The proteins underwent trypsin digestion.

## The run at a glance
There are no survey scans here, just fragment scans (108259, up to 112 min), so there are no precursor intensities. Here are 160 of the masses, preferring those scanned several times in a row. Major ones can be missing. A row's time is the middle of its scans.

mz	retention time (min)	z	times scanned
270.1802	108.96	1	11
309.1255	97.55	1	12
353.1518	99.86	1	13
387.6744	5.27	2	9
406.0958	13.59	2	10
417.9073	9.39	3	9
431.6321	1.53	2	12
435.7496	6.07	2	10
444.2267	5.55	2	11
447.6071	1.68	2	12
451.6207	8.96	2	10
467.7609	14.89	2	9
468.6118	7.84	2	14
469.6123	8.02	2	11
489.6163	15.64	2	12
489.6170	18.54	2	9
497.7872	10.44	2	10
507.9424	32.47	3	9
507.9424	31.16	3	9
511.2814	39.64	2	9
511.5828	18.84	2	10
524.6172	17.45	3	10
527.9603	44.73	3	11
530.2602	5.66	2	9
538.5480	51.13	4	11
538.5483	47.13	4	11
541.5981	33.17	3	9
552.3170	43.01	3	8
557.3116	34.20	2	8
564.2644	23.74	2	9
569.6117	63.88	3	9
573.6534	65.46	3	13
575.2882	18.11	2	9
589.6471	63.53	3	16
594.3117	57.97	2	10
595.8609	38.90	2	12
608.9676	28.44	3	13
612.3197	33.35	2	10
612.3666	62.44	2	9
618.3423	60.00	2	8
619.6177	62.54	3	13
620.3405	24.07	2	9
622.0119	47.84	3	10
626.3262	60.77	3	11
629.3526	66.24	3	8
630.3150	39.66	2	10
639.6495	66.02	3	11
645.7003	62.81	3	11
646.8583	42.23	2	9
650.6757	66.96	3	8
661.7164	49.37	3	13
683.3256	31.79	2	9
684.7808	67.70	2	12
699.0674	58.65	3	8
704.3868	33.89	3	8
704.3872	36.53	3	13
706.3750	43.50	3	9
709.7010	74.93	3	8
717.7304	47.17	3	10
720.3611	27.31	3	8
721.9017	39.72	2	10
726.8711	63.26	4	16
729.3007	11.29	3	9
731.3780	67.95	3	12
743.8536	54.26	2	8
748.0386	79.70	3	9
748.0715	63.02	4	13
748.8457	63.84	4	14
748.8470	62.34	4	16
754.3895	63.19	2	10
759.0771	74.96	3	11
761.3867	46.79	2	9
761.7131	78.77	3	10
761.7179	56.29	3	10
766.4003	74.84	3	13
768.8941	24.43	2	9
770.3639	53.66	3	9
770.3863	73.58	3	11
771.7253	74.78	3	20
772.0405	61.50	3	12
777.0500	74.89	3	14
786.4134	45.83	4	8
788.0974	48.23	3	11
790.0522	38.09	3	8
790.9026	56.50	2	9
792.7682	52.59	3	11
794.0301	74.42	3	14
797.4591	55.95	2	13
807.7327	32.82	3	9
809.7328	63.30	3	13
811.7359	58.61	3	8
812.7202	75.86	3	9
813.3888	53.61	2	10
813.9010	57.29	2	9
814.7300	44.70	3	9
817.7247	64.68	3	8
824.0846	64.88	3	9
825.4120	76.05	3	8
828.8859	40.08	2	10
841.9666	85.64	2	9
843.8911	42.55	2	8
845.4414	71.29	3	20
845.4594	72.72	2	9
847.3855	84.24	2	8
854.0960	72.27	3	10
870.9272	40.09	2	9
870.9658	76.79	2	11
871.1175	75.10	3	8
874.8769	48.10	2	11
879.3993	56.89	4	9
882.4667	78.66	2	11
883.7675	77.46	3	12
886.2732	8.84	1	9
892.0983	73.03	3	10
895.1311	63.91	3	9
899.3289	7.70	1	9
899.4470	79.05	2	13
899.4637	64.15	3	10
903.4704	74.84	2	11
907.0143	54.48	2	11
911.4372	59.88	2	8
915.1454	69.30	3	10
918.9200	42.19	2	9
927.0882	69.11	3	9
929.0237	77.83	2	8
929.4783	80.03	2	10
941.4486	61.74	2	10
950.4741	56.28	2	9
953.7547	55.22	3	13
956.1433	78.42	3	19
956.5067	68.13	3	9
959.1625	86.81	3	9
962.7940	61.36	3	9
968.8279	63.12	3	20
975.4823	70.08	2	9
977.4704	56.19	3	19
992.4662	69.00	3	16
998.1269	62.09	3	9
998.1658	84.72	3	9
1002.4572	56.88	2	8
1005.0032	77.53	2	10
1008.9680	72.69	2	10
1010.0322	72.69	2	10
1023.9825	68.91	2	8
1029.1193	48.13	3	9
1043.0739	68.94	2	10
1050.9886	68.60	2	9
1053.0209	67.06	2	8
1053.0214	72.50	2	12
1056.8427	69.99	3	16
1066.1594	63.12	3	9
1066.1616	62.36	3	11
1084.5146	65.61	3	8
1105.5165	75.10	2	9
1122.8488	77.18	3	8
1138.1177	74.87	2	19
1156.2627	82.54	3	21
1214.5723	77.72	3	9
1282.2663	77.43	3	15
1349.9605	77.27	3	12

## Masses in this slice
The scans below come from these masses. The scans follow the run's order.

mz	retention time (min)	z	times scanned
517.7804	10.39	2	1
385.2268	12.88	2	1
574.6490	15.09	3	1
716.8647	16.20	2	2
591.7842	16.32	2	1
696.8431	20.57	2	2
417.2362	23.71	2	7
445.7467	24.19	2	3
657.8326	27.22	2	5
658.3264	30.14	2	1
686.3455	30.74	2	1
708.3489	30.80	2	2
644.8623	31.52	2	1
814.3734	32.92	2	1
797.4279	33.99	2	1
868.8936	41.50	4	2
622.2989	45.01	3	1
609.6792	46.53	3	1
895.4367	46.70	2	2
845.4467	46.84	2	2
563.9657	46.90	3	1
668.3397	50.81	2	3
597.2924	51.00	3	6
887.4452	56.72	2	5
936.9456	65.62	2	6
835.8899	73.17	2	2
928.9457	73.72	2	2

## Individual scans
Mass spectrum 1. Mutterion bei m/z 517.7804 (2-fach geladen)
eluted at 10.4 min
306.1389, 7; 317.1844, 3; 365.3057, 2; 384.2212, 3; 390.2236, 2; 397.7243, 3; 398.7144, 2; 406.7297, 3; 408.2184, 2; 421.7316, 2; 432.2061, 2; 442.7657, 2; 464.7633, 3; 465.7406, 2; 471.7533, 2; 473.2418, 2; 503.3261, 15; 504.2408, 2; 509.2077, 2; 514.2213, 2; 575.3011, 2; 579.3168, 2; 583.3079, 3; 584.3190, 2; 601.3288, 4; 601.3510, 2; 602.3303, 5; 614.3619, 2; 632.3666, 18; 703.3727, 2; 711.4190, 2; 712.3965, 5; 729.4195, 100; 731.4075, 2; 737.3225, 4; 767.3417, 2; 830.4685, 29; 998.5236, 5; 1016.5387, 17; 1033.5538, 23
Putative IDs: {"GFTPESIRK": "99%"}
What each peak is: 503.3261 is y4+, 632.3666 is y5+, 729.4195 is y6+, 830.4685 is y7+, 306.1389 is b3+, 614.3619 is y5-H2O+, 712.3965 is y6-NH3+, 406.7297 is y7-H2O++, 514.2213 is b5-H2O+

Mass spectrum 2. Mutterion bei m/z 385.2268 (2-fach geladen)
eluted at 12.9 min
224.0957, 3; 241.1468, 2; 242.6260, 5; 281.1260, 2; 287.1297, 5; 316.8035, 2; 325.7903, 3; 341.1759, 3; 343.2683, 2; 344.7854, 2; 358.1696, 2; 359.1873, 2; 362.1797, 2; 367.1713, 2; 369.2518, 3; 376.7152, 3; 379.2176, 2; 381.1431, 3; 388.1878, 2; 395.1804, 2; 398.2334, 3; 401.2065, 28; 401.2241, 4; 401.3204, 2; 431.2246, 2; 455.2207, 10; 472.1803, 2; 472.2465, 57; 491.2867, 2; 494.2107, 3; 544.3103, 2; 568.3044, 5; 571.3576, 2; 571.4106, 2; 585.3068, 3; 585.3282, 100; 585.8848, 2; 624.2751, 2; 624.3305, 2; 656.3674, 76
Putative IDs: {"LALAPER": "45%", "IAIAPER": "45%"}
Mass alone cannot separate the I and L versions.
What each peak is (best match): 401.2065 is y3+, 472.2465 is y4+, 585.3282 is y5+, 656.3674 is y6+, 369.2518 is b4+, 287.1297 is y2-NH3+, 455.2207 is y4-NH3+, 568.3044 is y5-NH3+, 376.7152 is precursor-NH3++

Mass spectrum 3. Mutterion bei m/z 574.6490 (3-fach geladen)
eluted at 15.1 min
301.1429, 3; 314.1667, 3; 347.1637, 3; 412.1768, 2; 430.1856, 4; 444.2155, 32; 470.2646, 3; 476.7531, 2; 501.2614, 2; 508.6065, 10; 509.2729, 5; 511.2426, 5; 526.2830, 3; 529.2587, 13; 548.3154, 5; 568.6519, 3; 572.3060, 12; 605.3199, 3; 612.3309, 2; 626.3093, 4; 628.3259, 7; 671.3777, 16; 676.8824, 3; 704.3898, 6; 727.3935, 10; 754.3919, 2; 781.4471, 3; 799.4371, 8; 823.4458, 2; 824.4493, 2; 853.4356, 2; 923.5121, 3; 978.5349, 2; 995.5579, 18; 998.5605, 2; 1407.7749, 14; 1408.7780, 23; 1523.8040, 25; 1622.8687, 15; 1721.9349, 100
Putative IDs: {"VVDGKEVPVQVKPGDR": "99%"}
What each peak is: 347.1637 is y3+, 444.2155 is y4+, 572.3060 is y5+, 671.3777 is y6+, 799.4371 is y7+, 995.5579 is y9+, 612.3309 is y11++, 1408.7780 is y13+, 470.2646 is y13+++, 1523.8040 is y14+, 508.6065 is y14+++, 1622.8687 is y15+, 314.1667 is b3+, 628.3259 is b6+, 727.3935 is b7+, 824.4493 is b8+, 923.5121 is b9+, 526.2830 is b10++, 978.5349 is y9-NH3+, 568.6519 is precursor-H2O+++, 1721.9349 is precursor+

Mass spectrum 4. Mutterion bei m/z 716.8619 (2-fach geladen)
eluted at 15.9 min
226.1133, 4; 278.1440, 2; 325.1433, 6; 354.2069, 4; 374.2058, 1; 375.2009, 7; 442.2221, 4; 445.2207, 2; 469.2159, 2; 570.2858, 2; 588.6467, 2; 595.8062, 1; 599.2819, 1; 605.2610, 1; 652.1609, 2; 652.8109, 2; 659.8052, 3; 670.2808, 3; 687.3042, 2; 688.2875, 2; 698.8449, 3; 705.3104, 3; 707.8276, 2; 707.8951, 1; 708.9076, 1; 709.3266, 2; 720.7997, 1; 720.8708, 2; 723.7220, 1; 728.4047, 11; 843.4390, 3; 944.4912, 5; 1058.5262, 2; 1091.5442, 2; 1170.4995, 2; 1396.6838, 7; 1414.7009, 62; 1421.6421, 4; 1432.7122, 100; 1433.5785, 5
Putative IDs: {"QNVFTDPQKPMK": "90%"}
What each peak is: 375.2009 is y3+, 728.4047 is y6+, 843.4390 is y7+, 944.4912 is y8+, 1091.5442 is y9+, 595.8062 is y10++, 705.3104 is b6+, 1058.5262 is b9+, 325.1433 is b3-NH3+, 687.3042 is b6-H2O+, 688.2875 is b6-NH3+, 1432.7122 is precursor+

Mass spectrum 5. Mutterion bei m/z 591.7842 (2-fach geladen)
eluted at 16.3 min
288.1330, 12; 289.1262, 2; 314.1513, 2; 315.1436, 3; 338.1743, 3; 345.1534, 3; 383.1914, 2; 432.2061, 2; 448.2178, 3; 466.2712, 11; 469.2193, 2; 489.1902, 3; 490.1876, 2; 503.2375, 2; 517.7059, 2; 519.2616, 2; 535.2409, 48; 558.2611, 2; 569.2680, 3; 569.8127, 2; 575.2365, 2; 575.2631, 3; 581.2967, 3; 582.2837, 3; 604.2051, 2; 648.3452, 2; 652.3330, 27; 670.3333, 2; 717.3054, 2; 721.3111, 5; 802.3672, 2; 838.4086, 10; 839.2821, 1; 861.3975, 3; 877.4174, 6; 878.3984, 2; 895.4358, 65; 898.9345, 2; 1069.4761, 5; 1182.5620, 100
Putative IDs: no reliable match

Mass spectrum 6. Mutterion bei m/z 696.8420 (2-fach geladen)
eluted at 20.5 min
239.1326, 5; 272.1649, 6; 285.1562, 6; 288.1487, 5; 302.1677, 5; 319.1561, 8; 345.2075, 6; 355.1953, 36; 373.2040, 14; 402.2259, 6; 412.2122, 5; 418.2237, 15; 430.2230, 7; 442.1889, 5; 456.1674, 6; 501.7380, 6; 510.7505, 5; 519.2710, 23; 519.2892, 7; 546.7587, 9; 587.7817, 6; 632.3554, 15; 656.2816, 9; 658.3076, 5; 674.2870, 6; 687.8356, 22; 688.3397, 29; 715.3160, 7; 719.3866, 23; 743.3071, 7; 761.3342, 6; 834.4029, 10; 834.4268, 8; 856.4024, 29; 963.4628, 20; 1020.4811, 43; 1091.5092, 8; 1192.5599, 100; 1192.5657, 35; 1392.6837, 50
Putative IDs: {"TVTAGEDSITVDGK": "99%"}
What each peak is: 319.1561 is y3+, 418.2237 is y4+, 519.2710 is y5+, 632.3554 is y6+, 719.3866 is y7+, 834.4268 is y8+, 963.4628 is y9+, 1020.4811 is y10+, 510.7505 is y10++, 1091.5092 is y11+, 1192.5657 is y12+, 302.1677 is b3+, 373.2040 is b4+, 430.2230 is b5+, 674.2870 is b7+, 761.3342 is b8+, 501.7380 is y10-H2O++, 587.7817 is y12-H2O++, 355.1953 is b4-H2O+, 412.2122 is b5-H2O+, 656.2816 is b7-H2O+, 743.3071 is b8-H2O+, 856.4024 is b9-H2O+, 345.2075 is a4+, 687.8356 is precursor-H2O++, 688.3397 is precursor-NH3++

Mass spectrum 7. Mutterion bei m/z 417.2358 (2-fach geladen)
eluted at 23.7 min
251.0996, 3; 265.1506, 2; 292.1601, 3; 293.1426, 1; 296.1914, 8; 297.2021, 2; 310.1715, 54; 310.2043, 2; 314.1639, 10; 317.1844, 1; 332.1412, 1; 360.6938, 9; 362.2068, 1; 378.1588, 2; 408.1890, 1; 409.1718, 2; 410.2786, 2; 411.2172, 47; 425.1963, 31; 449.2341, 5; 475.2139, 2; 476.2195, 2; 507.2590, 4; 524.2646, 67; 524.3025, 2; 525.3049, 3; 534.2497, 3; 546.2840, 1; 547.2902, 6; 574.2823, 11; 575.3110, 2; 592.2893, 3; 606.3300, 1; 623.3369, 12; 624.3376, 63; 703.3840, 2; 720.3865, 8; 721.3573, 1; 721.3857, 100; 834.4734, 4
Putative IDs: {"LPVVDYK": "99%"}
What each peak is: 310.1715 is y2+, 425.1963 is y3+, 524.2646 is y4+, 623.3369 is y5+, 720.3865 is y6+, 360.6938 is y6++, 310.2043 is b3+, 524.3025 is b5+, 292.1601 is y2-H2O+, 293.1426 is y2-NH3+, 296.1914 is internal PVV, 378.1588 is internal VDY, 411.2172 is internal PVVD, 574.2823 is internal PVVDY

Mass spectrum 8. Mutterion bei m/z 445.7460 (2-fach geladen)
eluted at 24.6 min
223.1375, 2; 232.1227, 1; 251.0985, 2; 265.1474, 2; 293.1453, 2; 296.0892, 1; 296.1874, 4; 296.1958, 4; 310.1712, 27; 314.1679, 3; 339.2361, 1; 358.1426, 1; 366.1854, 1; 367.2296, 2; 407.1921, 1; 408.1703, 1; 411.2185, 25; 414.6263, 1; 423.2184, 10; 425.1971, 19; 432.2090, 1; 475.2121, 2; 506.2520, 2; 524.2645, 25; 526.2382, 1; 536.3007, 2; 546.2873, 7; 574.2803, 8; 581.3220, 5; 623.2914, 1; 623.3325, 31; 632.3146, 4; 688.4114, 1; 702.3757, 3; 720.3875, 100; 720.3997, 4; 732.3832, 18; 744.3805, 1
Compared with scan 7, the neutral mass is about 57.02 Da heavier. The peaks in common include that scan's y2+, y3+, y4+, y5+ and y6+. Shifted by that mass: scan 7's b3+ to 367.2296, b5+ to 581.3220.
Putative IDs: {"[Carbamidomethyl]-LPVVDYK": "90%"}
What each peak is: 310.1712 is y2+, 425.1971 is y3+, 524.2645 is y4+, 623.3325 is y5+, 720.3875 is y6+, 367.2296 is b3+, 581.3220 is b5+, 744.3805 is b6+, 293.1453 is y2-NH3+, 408.1703 is y3-NH3+, 506.2520 is y4-H2O+, 702.3757 is y6-H2O+, 339.2361 is a3+, 314.1679 is internal VVD, 411.2185 is internal PVVD, 574.2803 is internal PVVDY

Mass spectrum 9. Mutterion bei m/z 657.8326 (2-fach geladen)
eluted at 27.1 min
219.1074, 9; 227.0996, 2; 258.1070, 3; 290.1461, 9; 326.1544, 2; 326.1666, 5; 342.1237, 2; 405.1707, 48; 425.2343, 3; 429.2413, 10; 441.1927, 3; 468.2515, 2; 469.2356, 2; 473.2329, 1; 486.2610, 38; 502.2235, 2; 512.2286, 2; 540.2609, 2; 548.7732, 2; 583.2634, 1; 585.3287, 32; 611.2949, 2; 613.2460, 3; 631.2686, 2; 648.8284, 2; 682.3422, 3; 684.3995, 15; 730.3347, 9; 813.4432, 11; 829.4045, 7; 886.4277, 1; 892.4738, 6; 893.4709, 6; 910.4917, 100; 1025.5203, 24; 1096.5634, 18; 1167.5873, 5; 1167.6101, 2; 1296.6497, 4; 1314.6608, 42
Putative IDs: {"FAADPEVVGPNAK": "99%"}
What each peak is: 429.2413 is y4+, 486.2610 is y5+, 585.3287 is y6+, 684.3995 is y7+, 813.4432 is y8+, 910.4917 is y9+, 1025.5203 is y10+, 1096.5634 is y11+, 548.7732 is y11++, 1167.6101 is y12+, 219.1074 is b2+, 290.1461 is b3+, 405.1707 is b4+, 502.2235 is b5+, 631.2686 is b6+, 730.3347 is b7+, 829.4045 is b8+, 886.4277 is b9+, 469.2356 is y5-NH3+, 892.4738 is y9-H2O+, 893.4709 is y9-NH3+, 540.2609 is y11-NH3++, 613.2460 is b6-H2O+, 648.8284 is precursor-H2O++, 1314.6608 is precursor+, 227.0996 is internal PE, 258.1070 is internal AAD, 326.1666 is internal PEV, 425.2343 is internal PEVV, 441.1927 is internal DPEV

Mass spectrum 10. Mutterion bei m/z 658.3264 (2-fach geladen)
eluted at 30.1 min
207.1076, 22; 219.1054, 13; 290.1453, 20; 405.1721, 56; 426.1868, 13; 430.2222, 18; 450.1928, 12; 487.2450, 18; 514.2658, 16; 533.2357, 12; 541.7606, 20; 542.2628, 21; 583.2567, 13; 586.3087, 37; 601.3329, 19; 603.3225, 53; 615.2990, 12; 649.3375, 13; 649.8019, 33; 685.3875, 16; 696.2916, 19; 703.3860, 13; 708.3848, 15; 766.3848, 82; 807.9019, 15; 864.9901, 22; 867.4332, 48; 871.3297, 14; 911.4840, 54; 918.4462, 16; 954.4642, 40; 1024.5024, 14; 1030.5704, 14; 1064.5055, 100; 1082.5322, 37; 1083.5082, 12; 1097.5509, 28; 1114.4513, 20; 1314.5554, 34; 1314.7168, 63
Compared with scan 9, this peptide measures about 0.99 Da heavier. Recurring here: scan 9's b3+ and b4+. Moved by the same mass: that scan's y4+ to 430.2222, y5+ to 487.2450, y6+ to 586.3087, y7+ to 685.3875, y9+ to 911.4840.
Putative IDs: {"FAADPEVVGPN[Deamidated]AK": "90%"}
What each peak is: 430.2222 is y4+, 487.2450 is y5+, 586.3087 is y6+, 685.3875 is y7+, 911.4840 is y9+, 1097.5509 is y11+, 290.1453 is b3+, 405.1721 is b4+, 649.3375 is precursor-H2O++, 649.8019 is precursor-NH3++

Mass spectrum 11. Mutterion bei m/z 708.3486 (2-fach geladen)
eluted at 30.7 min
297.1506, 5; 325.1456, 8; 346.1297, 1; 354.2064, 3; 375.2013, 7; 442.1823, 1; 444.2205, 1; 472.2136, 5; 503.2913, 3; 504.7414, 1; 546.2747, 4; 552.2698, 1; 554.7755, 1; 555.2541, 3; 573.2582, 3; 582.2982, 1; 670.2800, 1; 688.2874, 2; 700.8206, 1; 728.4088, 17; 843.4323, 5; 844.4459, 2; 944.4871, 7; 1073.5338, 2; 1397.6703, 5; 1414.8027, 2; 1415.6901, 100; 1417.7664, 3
Relative to scan 4, this peptide measures about 17.03 Da lighter. The peaks in common include scan 4's y3+, y6+, y7+ and y8+. Shifted by that mass: that scan's b6+ to 688.2874.
Putative IDs: {"[Gln->pyro-Glu]-QNVFTDPQKPMK": "99%"}
What each peak is: 375.2013 is y3+, 503.2913 is y4+, 728.4088 is y6+, 843.4323 is y7+, 944.4871 is y8+, 546.2747 is y9++, 325.1456 is b3+, 472.2136 is b4+, 573.2582 is b5+, 688.2874 is b6+, 1073.5338 is y9-H2O+, 555.2541 is b5-H2O+, 670.2800 is b6-H2O+, 297.1506 is a3+, 444.2205 is a4+, 1415.6901 is precursor+, 354.2064 is internal PQK, 582.2982 is internal PQKPM

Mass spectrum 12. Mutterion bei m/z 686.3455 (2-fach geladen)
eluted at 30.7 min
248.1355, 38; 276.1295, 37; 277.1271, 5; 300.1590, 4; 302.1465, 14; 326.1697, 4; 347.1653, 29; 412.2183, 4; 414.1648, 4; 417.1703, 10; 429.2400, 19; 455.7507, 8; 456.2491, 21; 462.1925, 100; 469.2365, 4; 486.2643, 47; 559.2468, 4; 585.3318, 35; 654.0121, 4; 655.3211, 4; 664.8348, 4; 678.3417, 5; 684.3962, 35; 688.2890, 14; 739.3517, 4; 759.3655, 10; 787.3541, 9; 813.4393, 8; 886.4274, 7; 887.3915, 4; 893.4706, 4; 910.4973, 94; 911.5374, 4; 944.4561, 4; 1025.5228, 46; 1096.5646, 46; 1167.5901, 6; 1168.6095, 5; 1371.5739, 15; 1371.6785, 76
Against scan 9, the neutral mass is about 57.03 Da heavier. The peaks in common include that scan's y5+, y6+, y7+, y8+, y9+, y10+, y11+ and y12+. Moved by the same mass: scan 9's b2+ to 276.1295, b3+ to 347.1653, b4+ to 462.1925, b5+ to 559.2468, b6+ to 688.2890.
Putative IDs: {"[Carbamidomethyl]-FAADPEVVGPNAK": "90%"}
What each peak is: 429.2400 is y4+, 486.2643 is y5+, 585.3318 is y6+, 684.3962 is y7+, 813.4393 is y8+, 910.4973 is y9+, 455.7507 is y9++, 1025.5228 is y10+, 1096.5646 is y11+, 1167.5901 is y12+, 276.1295 is b2+, 347.1653 is b3+, 462.1925 is b4+, 559.2468 is b5+, 688.2890 is b6+, 787.3541 is b7+, 886.4274 is b8+, 412.2183 is y4-NH3+, 469.2365 is y5-NH3+, 893.4706 is y9-NH3+, 248.1355 is a2+, 759.3655 is a7+, 1371.6785 is precursor+, 326.1697 is internal PEV

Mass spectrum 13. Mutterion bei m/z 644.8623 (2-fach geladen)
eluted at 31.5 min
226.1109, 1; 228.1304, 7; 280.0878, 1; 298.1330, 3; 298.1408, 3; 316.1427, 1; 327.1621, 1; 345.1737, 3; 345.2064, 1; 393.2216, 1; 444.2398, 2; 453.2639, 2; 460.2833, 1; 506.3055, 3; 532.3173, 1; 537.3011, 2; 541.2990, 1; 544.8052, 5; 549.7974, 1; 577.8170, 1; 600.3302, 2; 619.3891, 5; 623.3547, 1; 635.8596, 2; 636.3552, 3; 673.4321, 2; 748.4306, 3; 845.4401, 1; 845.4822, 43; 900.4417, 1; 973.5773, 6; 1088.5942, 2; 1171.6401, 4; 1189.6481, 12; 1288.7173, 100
Putative IDs: {"VTDKPEILFAR": "99%"}
What each peak is: 393.2216 is y3+, 506.3055 is y4+, 619.3891 is y5+, 748.4306 is y6+, 845.4822 is y7+, 973.5773 is y8+, 1088.5942 is y9+, 544.8052 is y9++, 1189.6481 is y10+, 444.2398 is b4+, 541.2990 is b5+, 1171.6401 is y10-H2O+, 298.1408 is b3-H2O+, 327.1621 is b6-NH3++, 635.8596 is precursor-H2O++, 636.3552 is precursor-NH3++, 1288.7173 is precursor+, 345.1737 is internal TDK

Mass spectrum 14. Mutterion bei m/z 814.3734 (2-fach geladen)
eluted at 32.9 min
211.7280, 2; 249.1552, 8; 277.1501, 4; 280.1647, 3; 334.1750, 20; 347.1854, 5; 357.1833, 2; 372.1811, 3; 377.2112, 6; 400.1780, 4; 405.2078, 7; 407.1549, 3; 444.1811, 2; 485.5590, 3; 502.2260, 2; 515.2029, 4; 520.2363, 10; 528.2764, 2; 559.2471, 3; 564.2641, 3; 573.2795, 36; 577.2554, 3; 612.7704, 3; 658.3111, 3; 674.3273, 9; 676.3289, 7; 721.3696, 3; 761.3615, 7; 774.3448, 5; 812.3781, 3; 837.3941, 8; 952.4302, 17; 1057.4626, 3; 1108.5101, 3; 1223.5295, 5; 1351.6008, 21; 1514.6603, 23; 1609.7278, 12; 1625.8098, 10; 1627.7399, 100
Putative IDs: {"IYGADGVDYTPEAD[Methyl]K": "85%"}
What each peak is: 347.1854 is y3+, 573.2795 is y5+, 674.3273 is y6+, 837.3941 is y7+, 952.4302 is y8+, 1108.5101 is y10+, 1223.5295 is y11+, 1351.6008 is y13+, 1514.6603 is y14+, 277.1501 is b2+, 334.1750 is b3+, 405.2078 is b4+, 520.2363 is b5+, 577.2554 is b6+, 676.3289 is b7+, 502.2260 is b5-H2O+, 559.2471 is b6-H2O+, 658.3111 is b7-H2O+, 249.1552 is a2+, 1627.7399 is precursor+, 407.1549 is internal YGAD

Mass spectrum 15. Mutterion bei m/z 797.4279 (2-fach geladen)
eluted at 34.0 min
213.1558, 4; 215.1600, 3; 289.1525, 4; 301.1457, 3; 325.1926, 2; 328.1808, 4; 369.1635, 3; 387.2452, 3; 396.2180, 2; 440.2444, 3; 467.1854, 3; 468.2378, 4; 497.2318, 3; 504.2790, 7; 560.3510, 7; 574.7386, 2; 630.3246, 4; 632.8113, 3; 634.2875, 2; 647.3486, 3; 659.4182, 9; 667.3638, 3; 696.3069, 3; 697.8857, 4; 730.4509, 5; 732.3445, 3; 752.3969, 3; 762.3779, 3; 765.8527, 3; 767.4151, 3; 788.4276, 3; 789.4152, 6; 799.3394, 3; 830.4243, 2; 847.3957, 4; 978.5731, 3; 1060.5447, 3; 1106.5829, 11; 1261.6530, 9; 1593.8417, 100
Putative IDs: {"AQTLSDTFAVSAVKR": "90%"}
What each peak is: 560.3510 is y5+, 659.4182 is y6+, 730.4509 is y7+, 978.5731 is y9+, 697.8857 is y13++, 301.1457 is b3+, 396.2180 is b4-H2O+, 788.4276 is precursor-H2O++

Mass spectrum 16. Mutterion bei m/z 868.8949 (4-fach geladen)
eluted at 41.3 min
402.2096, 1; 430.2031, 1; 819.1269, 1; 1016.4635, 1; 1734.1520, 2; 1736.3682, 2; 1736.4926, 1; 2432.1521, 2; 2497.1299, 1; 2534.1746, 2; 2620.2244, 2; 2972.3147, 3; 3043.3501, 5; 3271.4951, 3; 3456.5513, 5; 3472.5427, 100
Putative IDs: {"AMNIAGEQYAKDHEGFKVDVVETSSDDC[Carbamidomethyl]QTK": "60%"}
What each peak is: 2972.3147 is y26+, 3043.3501 is y27+, 2432.1521 is b22+, 2620.2244 is b24+, 3472.5427 is precursor+

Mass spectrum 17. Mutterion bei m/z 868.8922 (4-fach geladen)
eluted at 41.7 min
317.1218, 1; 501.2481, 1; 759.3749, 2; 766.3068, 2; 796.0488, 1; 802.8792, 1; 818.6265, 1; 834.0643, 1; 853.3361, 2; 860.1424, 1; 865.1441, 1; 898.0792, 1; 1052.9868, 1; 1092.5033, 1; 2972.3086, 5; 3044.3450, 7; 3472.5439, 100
Putative IDs: {"AMNIAGEQYAKDHEGFKVDVVETSSDDC[Carbamidomethyl]QTK": "60%"}
What each peak is: 766.3068 is y6+, 853.3361 is y7+, 2972.3086 is y26+, 317.1218 is b3+, 501.2481 is b5+, 1052.9868 is b19++, 3472.5439 is precursor+

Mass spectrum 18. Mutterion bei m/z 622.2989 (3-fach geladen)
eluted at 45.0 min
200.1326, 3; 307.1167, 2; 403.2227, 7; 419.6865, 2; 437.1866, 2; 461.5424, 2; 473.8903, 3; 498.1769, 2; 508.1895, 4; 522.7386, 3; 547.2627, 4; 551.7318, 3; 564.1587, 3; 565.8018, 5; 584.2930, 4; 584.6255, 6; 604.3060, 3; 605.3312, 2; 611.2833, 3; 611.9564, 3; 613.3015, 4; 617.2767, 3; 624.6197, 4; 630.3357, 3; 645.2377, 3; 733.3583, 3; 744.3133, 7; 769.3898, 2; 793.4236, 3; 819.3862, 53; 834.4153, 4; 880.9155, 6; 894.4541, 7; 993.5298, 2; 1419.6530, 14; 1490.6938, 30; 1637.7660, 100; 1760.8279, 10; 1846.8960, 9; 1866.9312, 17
Putative IDs: {"NIFAC[Carbamidomethyl]EHVTNYLAGQK": "99%"}
What each peak is: 403.2227 is y4+, 793.4236 is y7+, 894.4541 is y8+, 993.5298 is y9+, 565.8018 is y10++, 1419.6530 is y12+, 1490.6938 is y13+, 1637.7660 is y14+, 819.3862 is y14++, 498.1769 is internal AC[Carbamidomethyl]EH

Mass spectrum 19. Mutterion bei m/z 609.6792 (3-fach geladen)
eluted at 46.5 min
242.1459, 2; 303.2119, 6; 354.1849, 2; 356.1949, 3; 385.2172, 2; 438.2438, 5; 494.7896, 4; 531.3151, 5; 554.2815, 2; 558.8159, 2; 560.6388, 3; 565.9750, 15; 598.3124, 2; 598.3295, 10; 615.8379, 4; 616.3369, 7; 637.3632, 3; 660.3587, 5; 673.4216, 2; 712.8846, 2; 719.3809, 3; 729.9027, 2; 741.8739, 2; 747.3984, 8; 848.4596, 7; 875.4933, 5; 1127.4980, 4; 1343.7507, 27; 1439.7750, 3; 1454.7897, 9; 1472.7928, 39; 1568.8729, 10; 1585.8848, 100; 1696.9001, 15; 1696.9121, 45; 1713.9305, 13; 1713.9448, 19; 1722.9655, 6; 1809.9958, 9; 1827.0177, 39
Putative IDs: no confident match

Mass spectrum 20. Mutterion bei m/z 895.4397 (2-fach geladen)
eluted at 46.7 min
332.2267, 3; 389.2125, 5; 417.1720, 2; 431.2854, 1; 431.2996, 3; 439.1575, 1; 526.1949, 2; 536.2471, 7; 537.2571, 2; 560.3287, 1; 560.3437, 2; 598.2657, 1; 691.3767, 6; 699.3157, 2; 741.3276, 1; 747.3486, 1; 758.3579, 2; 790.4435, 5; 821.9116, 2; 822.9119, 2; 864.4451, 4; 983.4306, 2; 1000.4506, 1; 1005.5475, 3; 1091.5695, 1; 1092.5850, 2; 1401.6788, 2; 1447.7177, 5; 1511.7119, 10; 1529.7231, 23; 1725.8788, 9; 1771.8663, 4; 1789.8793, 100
Putative IDs: {"FIQM[Oxidation]YSDVVMEVGKK": "99%"}
What each peak is: 332.2267 is y3+, 431.2996 is y4+, 560.3437 is y5+, 691.3767 is y6+, 790.4435 is y7+, 1091.5695 is y10+, 1401.6788 is y12+, 1529.7231 is y13+, 821.9116 is y14++, 389.2125 is b3+, 536.2471 is b4+, 699.3157 is b5+, 1000.4506 is b8+, 1511.7119 is y13-H2O+, 983.4306 is b8-NH3+, 1789.8793 is precursor+, 526.1949 is internal QM[Oxidation]YS

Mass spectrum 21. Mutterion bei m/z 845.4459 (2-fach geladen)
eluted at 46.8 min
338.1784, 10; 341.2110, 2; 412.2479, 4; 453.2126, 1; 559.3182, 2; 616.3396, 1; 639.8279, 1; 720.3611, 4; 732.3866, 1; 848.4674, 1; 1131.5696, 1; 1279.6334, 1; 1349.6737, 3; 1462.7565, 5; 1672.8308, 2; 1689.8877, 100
Putative IDs: {"NIIAFGPEKPGIDYR": "99%"}
What each peak is: 338.1784 is y2+, 720.3611 is y6+, 1131.5696 is y10+, 639.8279 is y11++, 1349.6737 is y12+, 1462.7565 is y13+, 341.2110 is b3+, 412.2479 is b4+, 559.3182 is b5+, 616.3396 is b6+, 1689.8877 is precursor+

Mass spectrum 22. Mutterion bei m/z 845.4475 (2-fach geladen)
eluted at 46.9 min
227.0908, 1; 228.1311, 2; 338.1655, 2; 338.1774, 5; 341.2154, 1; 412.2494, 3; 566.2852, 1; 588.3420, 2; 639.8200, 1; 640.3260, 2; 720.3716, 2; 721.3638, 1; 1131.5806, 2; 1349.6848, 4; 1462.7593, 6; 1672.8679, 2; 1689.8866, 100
Same precursor as scan 21 and at about the same time. Recurring here: that scan's b3+, b4+, y2+, y6+, y10+, y11++, y12+ and y13+.
Putative IDs: {"NIIAFGPEKPGIDYR": "99%"}
What each peak is: 338.1774 is y2+, 566.2852 is y4+, 720.3716 is y6+, 1131.5806 is y10+, 639.8200 is y11++, 1349.6848 is y12+, 1462.7593 is y13+, 228.1311 is b2+, 341.2154 is b3+, 412.2494 is b4+, 1689.8866 is precursor+, 640.3260 is y11++ isotope

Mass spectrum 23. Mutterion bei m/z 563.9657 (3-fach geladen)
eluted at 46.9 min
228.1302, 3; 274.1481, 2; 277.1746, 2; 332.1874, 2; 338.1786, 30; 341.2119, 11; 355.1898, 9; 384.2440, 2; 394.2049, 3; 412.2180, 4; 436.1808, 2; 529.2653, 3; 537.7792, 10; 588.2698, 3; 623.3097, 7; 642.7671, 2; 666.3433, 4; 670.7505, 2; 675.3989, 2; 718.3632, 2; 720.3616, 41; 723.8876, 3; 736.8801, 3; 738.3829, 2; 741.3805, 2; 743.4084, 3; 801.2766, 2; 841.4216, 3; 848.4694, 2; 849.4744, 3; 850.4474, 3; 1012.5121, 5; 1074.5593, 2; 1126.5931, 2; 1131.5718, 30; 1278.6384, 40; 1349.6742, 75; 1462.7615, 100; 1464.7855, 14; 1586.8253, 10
Same neutral mass as scan 21, in a different charge state and at about the same time. The peaks in common include scan 21's b3+, y2+, y6+, y10+, y12+ and y13+.
Putative IDs: {"NIIAFGPEKPGIDYR": "99%"}
What each peak is: 338.1786 is y2+, 623.3097 is y5+, 720.3616 is y6+, 1074.5593 is y9+, 537.7792 is y9++, 1131.5718 is y10+, 1278.6384 is y11+, 1349.6742 is y12+, 1462.7615 is y13+, 228.1302 is b2+, 341.2119 is b3+, 436.1808 is y3-NH3+, 529.2653 is y9-NH3++, 666.3433 is y12-H2O++, 412.2180 is internal GPEK

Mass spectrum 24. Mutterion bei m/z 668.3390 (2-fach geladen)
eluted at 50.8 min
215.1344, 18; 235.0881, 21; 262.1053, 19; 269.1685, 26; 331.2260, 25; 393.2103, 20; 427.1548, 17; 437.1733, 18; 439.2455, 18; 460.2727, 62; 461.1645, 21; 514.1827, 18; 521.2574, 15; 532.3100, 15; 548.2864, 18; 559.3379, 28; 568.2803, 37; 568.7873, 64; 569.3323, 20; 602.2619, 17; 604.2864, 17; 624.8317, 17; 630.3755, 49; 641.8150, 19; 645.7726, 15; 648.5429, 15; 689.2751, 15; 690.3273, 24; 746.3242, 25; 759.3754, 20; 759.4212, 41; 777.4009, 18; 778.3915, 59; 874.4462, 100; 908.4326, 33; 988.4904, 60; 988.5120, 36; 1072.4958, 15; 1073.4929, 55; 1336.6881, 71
Putative IDs: {"SLFNDEAVELAK": "99%"}
What each peak is: 331.2260 is y3+, 460.2727 is y4+, 559.3379 is y5+, 630.3755 is y6+, 759.4212 is y7+, 874.4462 is y8+, 988.4904 is y9+, 568.2803 is y10++, 624.8317 is y11++, 689.2751 is b6-NH3+

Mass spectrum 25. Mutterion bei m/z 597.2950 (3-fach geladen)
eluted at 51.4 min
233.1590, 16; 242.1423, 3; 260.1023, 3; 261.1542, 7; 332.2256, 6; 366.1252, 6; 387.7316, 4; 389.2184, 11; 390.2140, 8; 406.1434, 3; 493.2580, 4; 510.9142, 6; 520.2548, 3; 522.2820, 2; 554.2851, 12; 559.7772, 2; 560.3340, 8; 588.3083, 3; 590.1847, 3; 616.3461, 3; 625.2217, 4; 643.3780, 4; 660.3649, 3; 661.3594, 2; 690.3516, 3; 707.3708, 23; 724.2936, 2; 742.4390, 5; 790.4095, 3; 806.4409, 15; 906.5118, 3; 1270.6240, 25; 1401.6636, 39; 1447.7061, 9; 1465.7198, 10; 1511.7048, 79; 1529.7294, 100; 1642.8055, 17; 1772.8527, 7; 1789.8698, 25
Same neutral mass as scan 20, at another charge, but 5 min later. A modification may sit on another residue here, which would move the fragments between the two sites. Shared peaks include that scan's b3+, y3+, y5+, y12+ and y13+.
Putative IDs: {"FIQMYSDVVM[Oxidation]EVGKK": "99%"}
What each peak is: 332.2256 is y3+, 560.3340 is y5+, 707.3708 is y6+, 806.4409 is y7+, 554.2851 is y10++, 1270.6240 is y11+, 1401.6636 is y12+, 1529.7294 is y13+, 1642.8055 is y14+, 261.1542 is b2+, 389.2184 is b3+, 520.2548 is b4+, 742.4390 is y7-CH4SO+, 1465.7198 is y13-CH4SO+, 1511.7048 is y13-H2O+, 1789.8698 is precursor+, 260.1023 is internal QM, 366.1252 is internal YSD

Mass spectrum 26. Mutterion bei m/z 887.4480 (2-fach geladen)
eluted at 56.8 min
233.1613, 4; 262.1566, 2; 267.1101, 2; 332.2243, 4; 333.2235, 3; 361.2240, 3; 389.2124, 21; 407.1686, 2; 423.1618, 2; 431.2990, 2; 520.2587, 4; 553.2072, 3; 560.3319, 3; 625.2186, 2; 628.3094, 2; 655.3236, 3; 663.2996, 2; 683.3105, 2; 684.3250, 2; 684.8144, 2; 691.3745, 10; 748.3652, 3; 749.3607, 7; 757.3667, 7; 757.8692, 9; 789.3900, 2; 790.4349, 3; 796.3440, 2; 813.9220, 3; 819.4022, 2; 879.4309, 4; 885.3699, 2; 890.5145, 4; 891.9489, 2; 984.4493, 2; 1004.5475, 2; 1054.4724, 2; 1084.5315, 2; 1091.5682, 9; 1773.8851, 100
Relative to scan 25, this peptide measures about 15.98 Da lighter. The peaks in common include scan 25's b3+, b4+, y3+ and y5+. Moved by the same mass: that scan's y6+ to 691.3745.
Putative IDs: {"FIQMYSDVVMEVGKK": "95%", "FIQM[Oxidation]FSDVVMEVGKK": "5%"}
More than one sequence is compatible with the scan.
What each peak is (best match): 332.2243 is y3+, 431.2990 is y4+, 560.3319 is y5+, 691.3745 is y6+, 790.4349 is y7+, 1004.5475 is y9+, 1091.5682 is y10+, 757.3667 is y13++, 813.9220 is y14++, 389.2124 is b3+, 520.2587 is b4+, 683.3105 is b5+, 885.3699 is b7+, 984.4493 is b8+, 684.3250 is y12-H2O++, 684.8144 is y12-NH3++, 748.3652 is y13-H2O++, 233.1613 is a2+, 361.2240 is a3+, 655.3236 is a5+, 1773.8851 is precursor+, 757.8692 is y13++ isotope

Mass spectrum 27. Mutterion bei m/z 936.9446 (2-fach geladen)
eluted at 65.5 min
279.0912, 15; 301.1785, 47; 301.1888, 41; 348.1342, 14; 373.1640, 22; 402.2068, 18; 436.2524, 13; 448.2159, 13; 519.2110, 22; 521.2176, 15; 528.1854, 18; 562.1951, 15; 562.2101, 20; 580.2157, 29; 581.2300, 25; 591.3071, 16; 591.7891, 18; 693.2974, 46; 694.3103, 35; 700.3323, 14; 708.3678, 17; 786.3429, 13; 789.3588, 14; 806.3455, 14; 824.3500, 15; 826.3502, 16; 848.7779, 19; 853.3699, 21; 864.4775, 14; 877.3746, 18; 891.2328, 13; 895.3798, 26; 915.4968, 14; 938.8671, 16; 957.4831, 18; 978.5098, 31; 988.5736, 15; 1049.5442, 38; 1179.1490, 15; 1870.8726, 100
Putative IDs: {"EATDYLMANGVIFM[Oxidation]PGK": "99%"}
What each peak is: 301.1888 is y3+, 448.2159 is y4+, 708.3678 is y6+, 864.4775 is y8+, 978.5098 is y9+, 1049.5442 is y10+, 580.2157 is b5+, 693.2974 is b6+, 824.3500 is b7+, 895.3798 is b8+, 562.2101 is b5-H2O+, 806.3455 is b7-H2O+, 877.3746 is b8-H2O+

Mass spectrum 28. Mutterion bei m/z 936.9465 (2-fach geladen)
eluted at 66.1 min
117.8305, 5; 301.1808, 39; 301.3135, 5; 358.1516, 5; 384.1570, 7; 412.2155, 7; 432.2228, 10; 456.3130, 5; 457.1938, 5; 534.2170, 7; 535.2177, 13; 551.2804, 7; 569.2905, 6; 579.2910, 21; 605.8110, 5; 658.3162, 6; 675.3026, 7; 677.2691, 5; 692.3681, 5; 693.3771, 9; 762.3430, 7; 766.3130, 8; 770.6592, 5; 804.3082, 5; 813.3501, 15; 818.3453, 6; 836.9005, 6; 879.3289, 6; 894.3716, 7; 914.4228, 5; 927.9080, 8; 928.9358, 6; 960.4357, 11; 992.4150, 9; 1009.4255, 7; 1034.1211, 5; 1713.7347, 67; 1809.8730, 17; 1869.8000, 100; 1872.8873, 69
Putative IDs: {"EATDYLM[Oxidation]ANGVIFMPGK": "90%"}
What each peak is: 432.2228 is y4+, 579.2910 is y5+, 692.3681 is y6+, 836.9005 is y15++, 675.3026 is b6-H2O+, 1872.8873 is precursor+

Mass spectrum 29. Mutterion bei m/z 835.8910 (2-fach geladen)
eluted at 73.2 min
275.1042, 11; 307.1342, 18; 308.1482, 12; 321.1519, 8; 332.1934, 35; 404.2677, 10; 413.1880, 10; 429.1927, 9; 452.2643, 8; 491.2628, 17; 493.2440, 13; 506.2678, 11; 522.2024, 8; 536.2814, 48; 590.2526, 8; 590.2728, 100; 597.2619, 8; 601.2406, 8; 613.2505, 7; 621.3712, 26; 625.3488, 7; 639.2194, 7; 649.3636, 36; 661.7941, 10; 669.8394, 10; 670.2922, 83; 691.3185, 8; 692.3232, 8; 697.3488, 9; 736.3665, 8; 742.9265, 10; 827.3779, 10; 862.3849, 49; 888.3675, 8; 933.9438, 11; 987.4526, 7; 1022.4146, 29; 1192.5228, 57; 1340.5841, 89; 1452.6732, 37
Putative IDs: {"AFIFGLC[Carbamidomethyl]GNTPWC[Carbamidomethyl]K": "99%"}
What each peak is: 590.2728 is y4+, 691.3185 is y5+, 862.3849 is y7+, 1022.4146 is y8+, 1192.5228 is y10+, 670.2922 is y11++, 1452.6732 is y12+, 332.1934 is b3+, 536.2814 is b5+, 649.3636 is b6+, 661.7941 is y11-NH3++, 621.3712 is a6+, 827.3779 is precursor-NH3++

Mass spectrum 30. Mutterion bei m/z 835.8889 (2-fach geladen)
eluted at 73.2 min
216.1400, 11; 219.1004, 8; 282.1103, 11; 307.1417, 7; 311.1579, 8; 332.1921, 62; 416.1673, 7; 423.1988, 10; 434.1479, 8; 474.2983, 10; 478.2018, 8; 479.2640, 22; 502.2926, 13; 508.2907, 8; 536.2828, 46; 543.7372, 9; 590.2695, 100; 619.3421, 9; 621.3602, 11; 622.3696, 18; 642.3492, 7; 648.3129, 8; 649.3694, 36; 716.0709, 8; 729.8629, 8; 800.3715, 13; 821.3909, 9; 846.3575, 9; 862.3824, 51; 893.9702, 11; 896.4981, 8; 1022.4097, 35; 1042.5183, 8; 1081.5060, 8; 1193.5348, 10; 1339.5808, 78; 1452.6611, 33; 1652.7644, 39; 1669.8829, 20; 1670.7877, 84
Same precursor as scan 29 and at about the same time. Recurring here: that scan's b3+, b5+, b6+, y4+, y7+, y8+ and y12+.
Putative IDs: {"AFIFGLC[Carbamidomethyl]GNTPWC[Carbamidomethyl]K": "99%"}
What each peak is: 307.1417 is y2+, 590.2695 is y4+, 862.3824 is y7+, 1022.4097 is y8+, 1339.5808 is y11+, 1452.6611 is y12+, 800.3715 is y13++, 332.1921 is b3+, 479.2640 is b4+, 536.2828 is b5+, 649.3694 is b6+, 1081.5060 is b10+, 508.2907 is a5+

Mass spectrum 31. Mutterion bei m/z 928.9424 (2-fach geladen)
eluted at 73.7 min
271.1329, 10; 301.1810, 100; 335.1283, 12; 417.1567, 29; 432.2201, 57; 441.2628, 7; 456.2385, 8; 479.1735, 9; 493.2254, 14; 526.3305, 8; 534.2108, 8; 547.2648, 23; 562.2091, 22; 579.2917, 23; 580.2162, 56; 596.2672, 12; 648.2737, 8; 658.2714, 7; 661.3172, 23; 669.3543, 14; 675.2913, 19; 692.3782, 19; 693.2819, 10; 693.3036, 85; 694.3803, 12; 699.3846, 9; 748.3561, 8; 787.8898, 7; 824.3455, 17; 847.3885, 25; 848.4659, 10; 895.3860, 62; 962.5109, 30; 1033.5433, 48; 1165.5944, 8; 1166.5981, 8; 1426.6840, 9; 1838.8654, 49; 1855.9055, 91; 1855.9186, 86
Compared with scan 27, the neutral mass is about 16.00 Da lighter. Recurring here: that scan's b5+, b6+, b7+, b8+ and y3+. Moved by the same mass: that scan's y4+ to 432.2201, y6+ to 692.3782, y8+ to 848.4659, y9+ to 962.5109, y10+ to 1033.5433.
Putative IDs: {"EATDYLMANGVIFMPGK": "99%"}
What each peak is: 301.1810 is y3+, 432.2201 is y4+, 579.2917 is y5+, 692.3782 is y6+, 848.4659 is y8+, 962.5109 is y9+, 1033.5433 is y10+, 417.1567 is b4+, 580.2162 is b5+, 693.3036 is b6+, 824.3455 is b7+, 895.3860 is b8+, 562.2091 is b5-H2O+, 675.2913 is b6-H2O+, 493.2254 is internal TDYL

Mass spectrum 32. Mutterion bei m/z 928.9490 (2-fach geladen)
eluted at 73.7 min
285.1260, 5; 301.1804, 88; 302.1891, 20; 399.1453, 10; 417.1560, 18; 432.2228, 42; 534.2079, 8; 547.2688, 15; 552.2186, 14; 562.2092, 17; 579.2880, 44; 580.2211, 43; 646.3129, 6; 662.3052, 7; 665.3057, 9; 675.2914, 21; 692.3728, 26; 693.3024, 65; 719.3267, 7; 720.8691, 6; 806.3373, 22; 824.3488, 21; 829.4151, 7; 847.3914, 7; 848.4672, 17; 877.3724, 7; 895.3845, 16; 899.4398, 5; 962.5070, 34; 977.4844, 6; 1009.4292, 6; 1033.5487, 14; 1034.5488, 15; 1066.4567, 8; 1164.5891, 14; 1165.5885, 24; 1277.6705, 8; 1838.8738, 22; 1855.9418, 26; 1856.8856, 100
The same precursor as scan 31 and at about the same time. Recurring here: that scan's b7+, b8+, y4+, y5+, y6+, y8+, y9+ and y10+.
Putative IDs: {"EATDYLMANGVIFMPGK": "99%"}
What each peak is: 432.2228 is y4+, 579.2880 is y5+, 692.3728 is y6+, 848.4672 is y8+, 962.5070 is y9+, 1033.5487 is y10+, 1164.5891 is y11+, 1277.6705 is y12+, 720.8691 is y13++, 417.1560 is b4+, 580.2211 is b5+, 693.3024 is b6+, 824.3488 is b7+, 895.3845 is b8+, 1009.4292 is b9+, 1066.4567 is b10+, 399.1453 is b4-H2O+, 562.2092 is b5-H2O+, 675.2914 is b6-H2O+, 806.3373 is b7-H2O+, 877.3724 is b8-H2O+, 1856.8856 is precursor+, 1034.5488 is y10+ isotope

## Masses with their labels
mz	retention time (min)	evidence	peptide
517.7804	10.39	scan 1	GFTPESIRK
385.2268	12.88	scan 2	LALAPER (I or L uncertain)
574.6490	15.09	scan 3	VVDGKEVPVQVKPGDR
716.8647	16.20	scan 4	QNVFTDPQKPMK
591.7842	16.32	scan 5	not assigned
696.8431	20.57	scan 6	TVTAGEDSITVDGK
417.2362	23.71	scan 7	LPVVDYK
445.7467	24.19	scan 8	[Carbamidomethyl]-LPVVDYK
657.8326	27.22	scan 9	FAADPEVVGPNAK
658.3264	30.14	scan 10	FAADPEVVGPN[Deamidated]AK
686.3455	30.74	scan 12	[Carbamidomethyl]-FAADPEVVGPNAK
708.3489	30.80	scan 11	[Gln->pyro-Glu]-QNVFTDPQKPMK
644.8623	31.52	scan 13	VTDKPEILFAR
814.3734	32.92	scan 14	IYGADGVDYTPEAD[Methyl]K
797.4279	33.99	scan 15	AQTLSDTFAVSAVKR
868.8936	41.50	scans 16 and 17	AMNIAGEQYAKDHEGFKVDVVETSSDDC[Carbamidomethyl]QTK (uncertain)
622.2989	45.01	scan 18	NIFAC[Carbamidomethyl]EHVTNYLAGQK
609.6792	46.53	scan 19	not assigned
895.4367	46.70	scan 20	FIQM[Oxidation]YSDVVMEVGKK
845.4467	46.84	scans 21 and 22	NIIAFGPEKPGIDYR
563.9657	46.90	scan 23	NIIAFGPEKPGIDYR
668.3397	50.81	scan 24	SLFNDEAVELAK
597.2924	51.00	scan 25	FIQMYSDVVM[Oxidation]EVGKK
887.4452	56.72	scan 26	FIQMYSDVVMEVGKK
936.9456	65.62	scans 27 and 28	EATDYLMANGVIFM[Oxidation]PGK
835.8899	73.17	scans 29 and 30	AFIFGLC[Carbamidomethyl]GNTPWC[Carbamidomethyl]K
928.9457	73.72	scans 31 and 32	EATDYLMANGVIFMPGK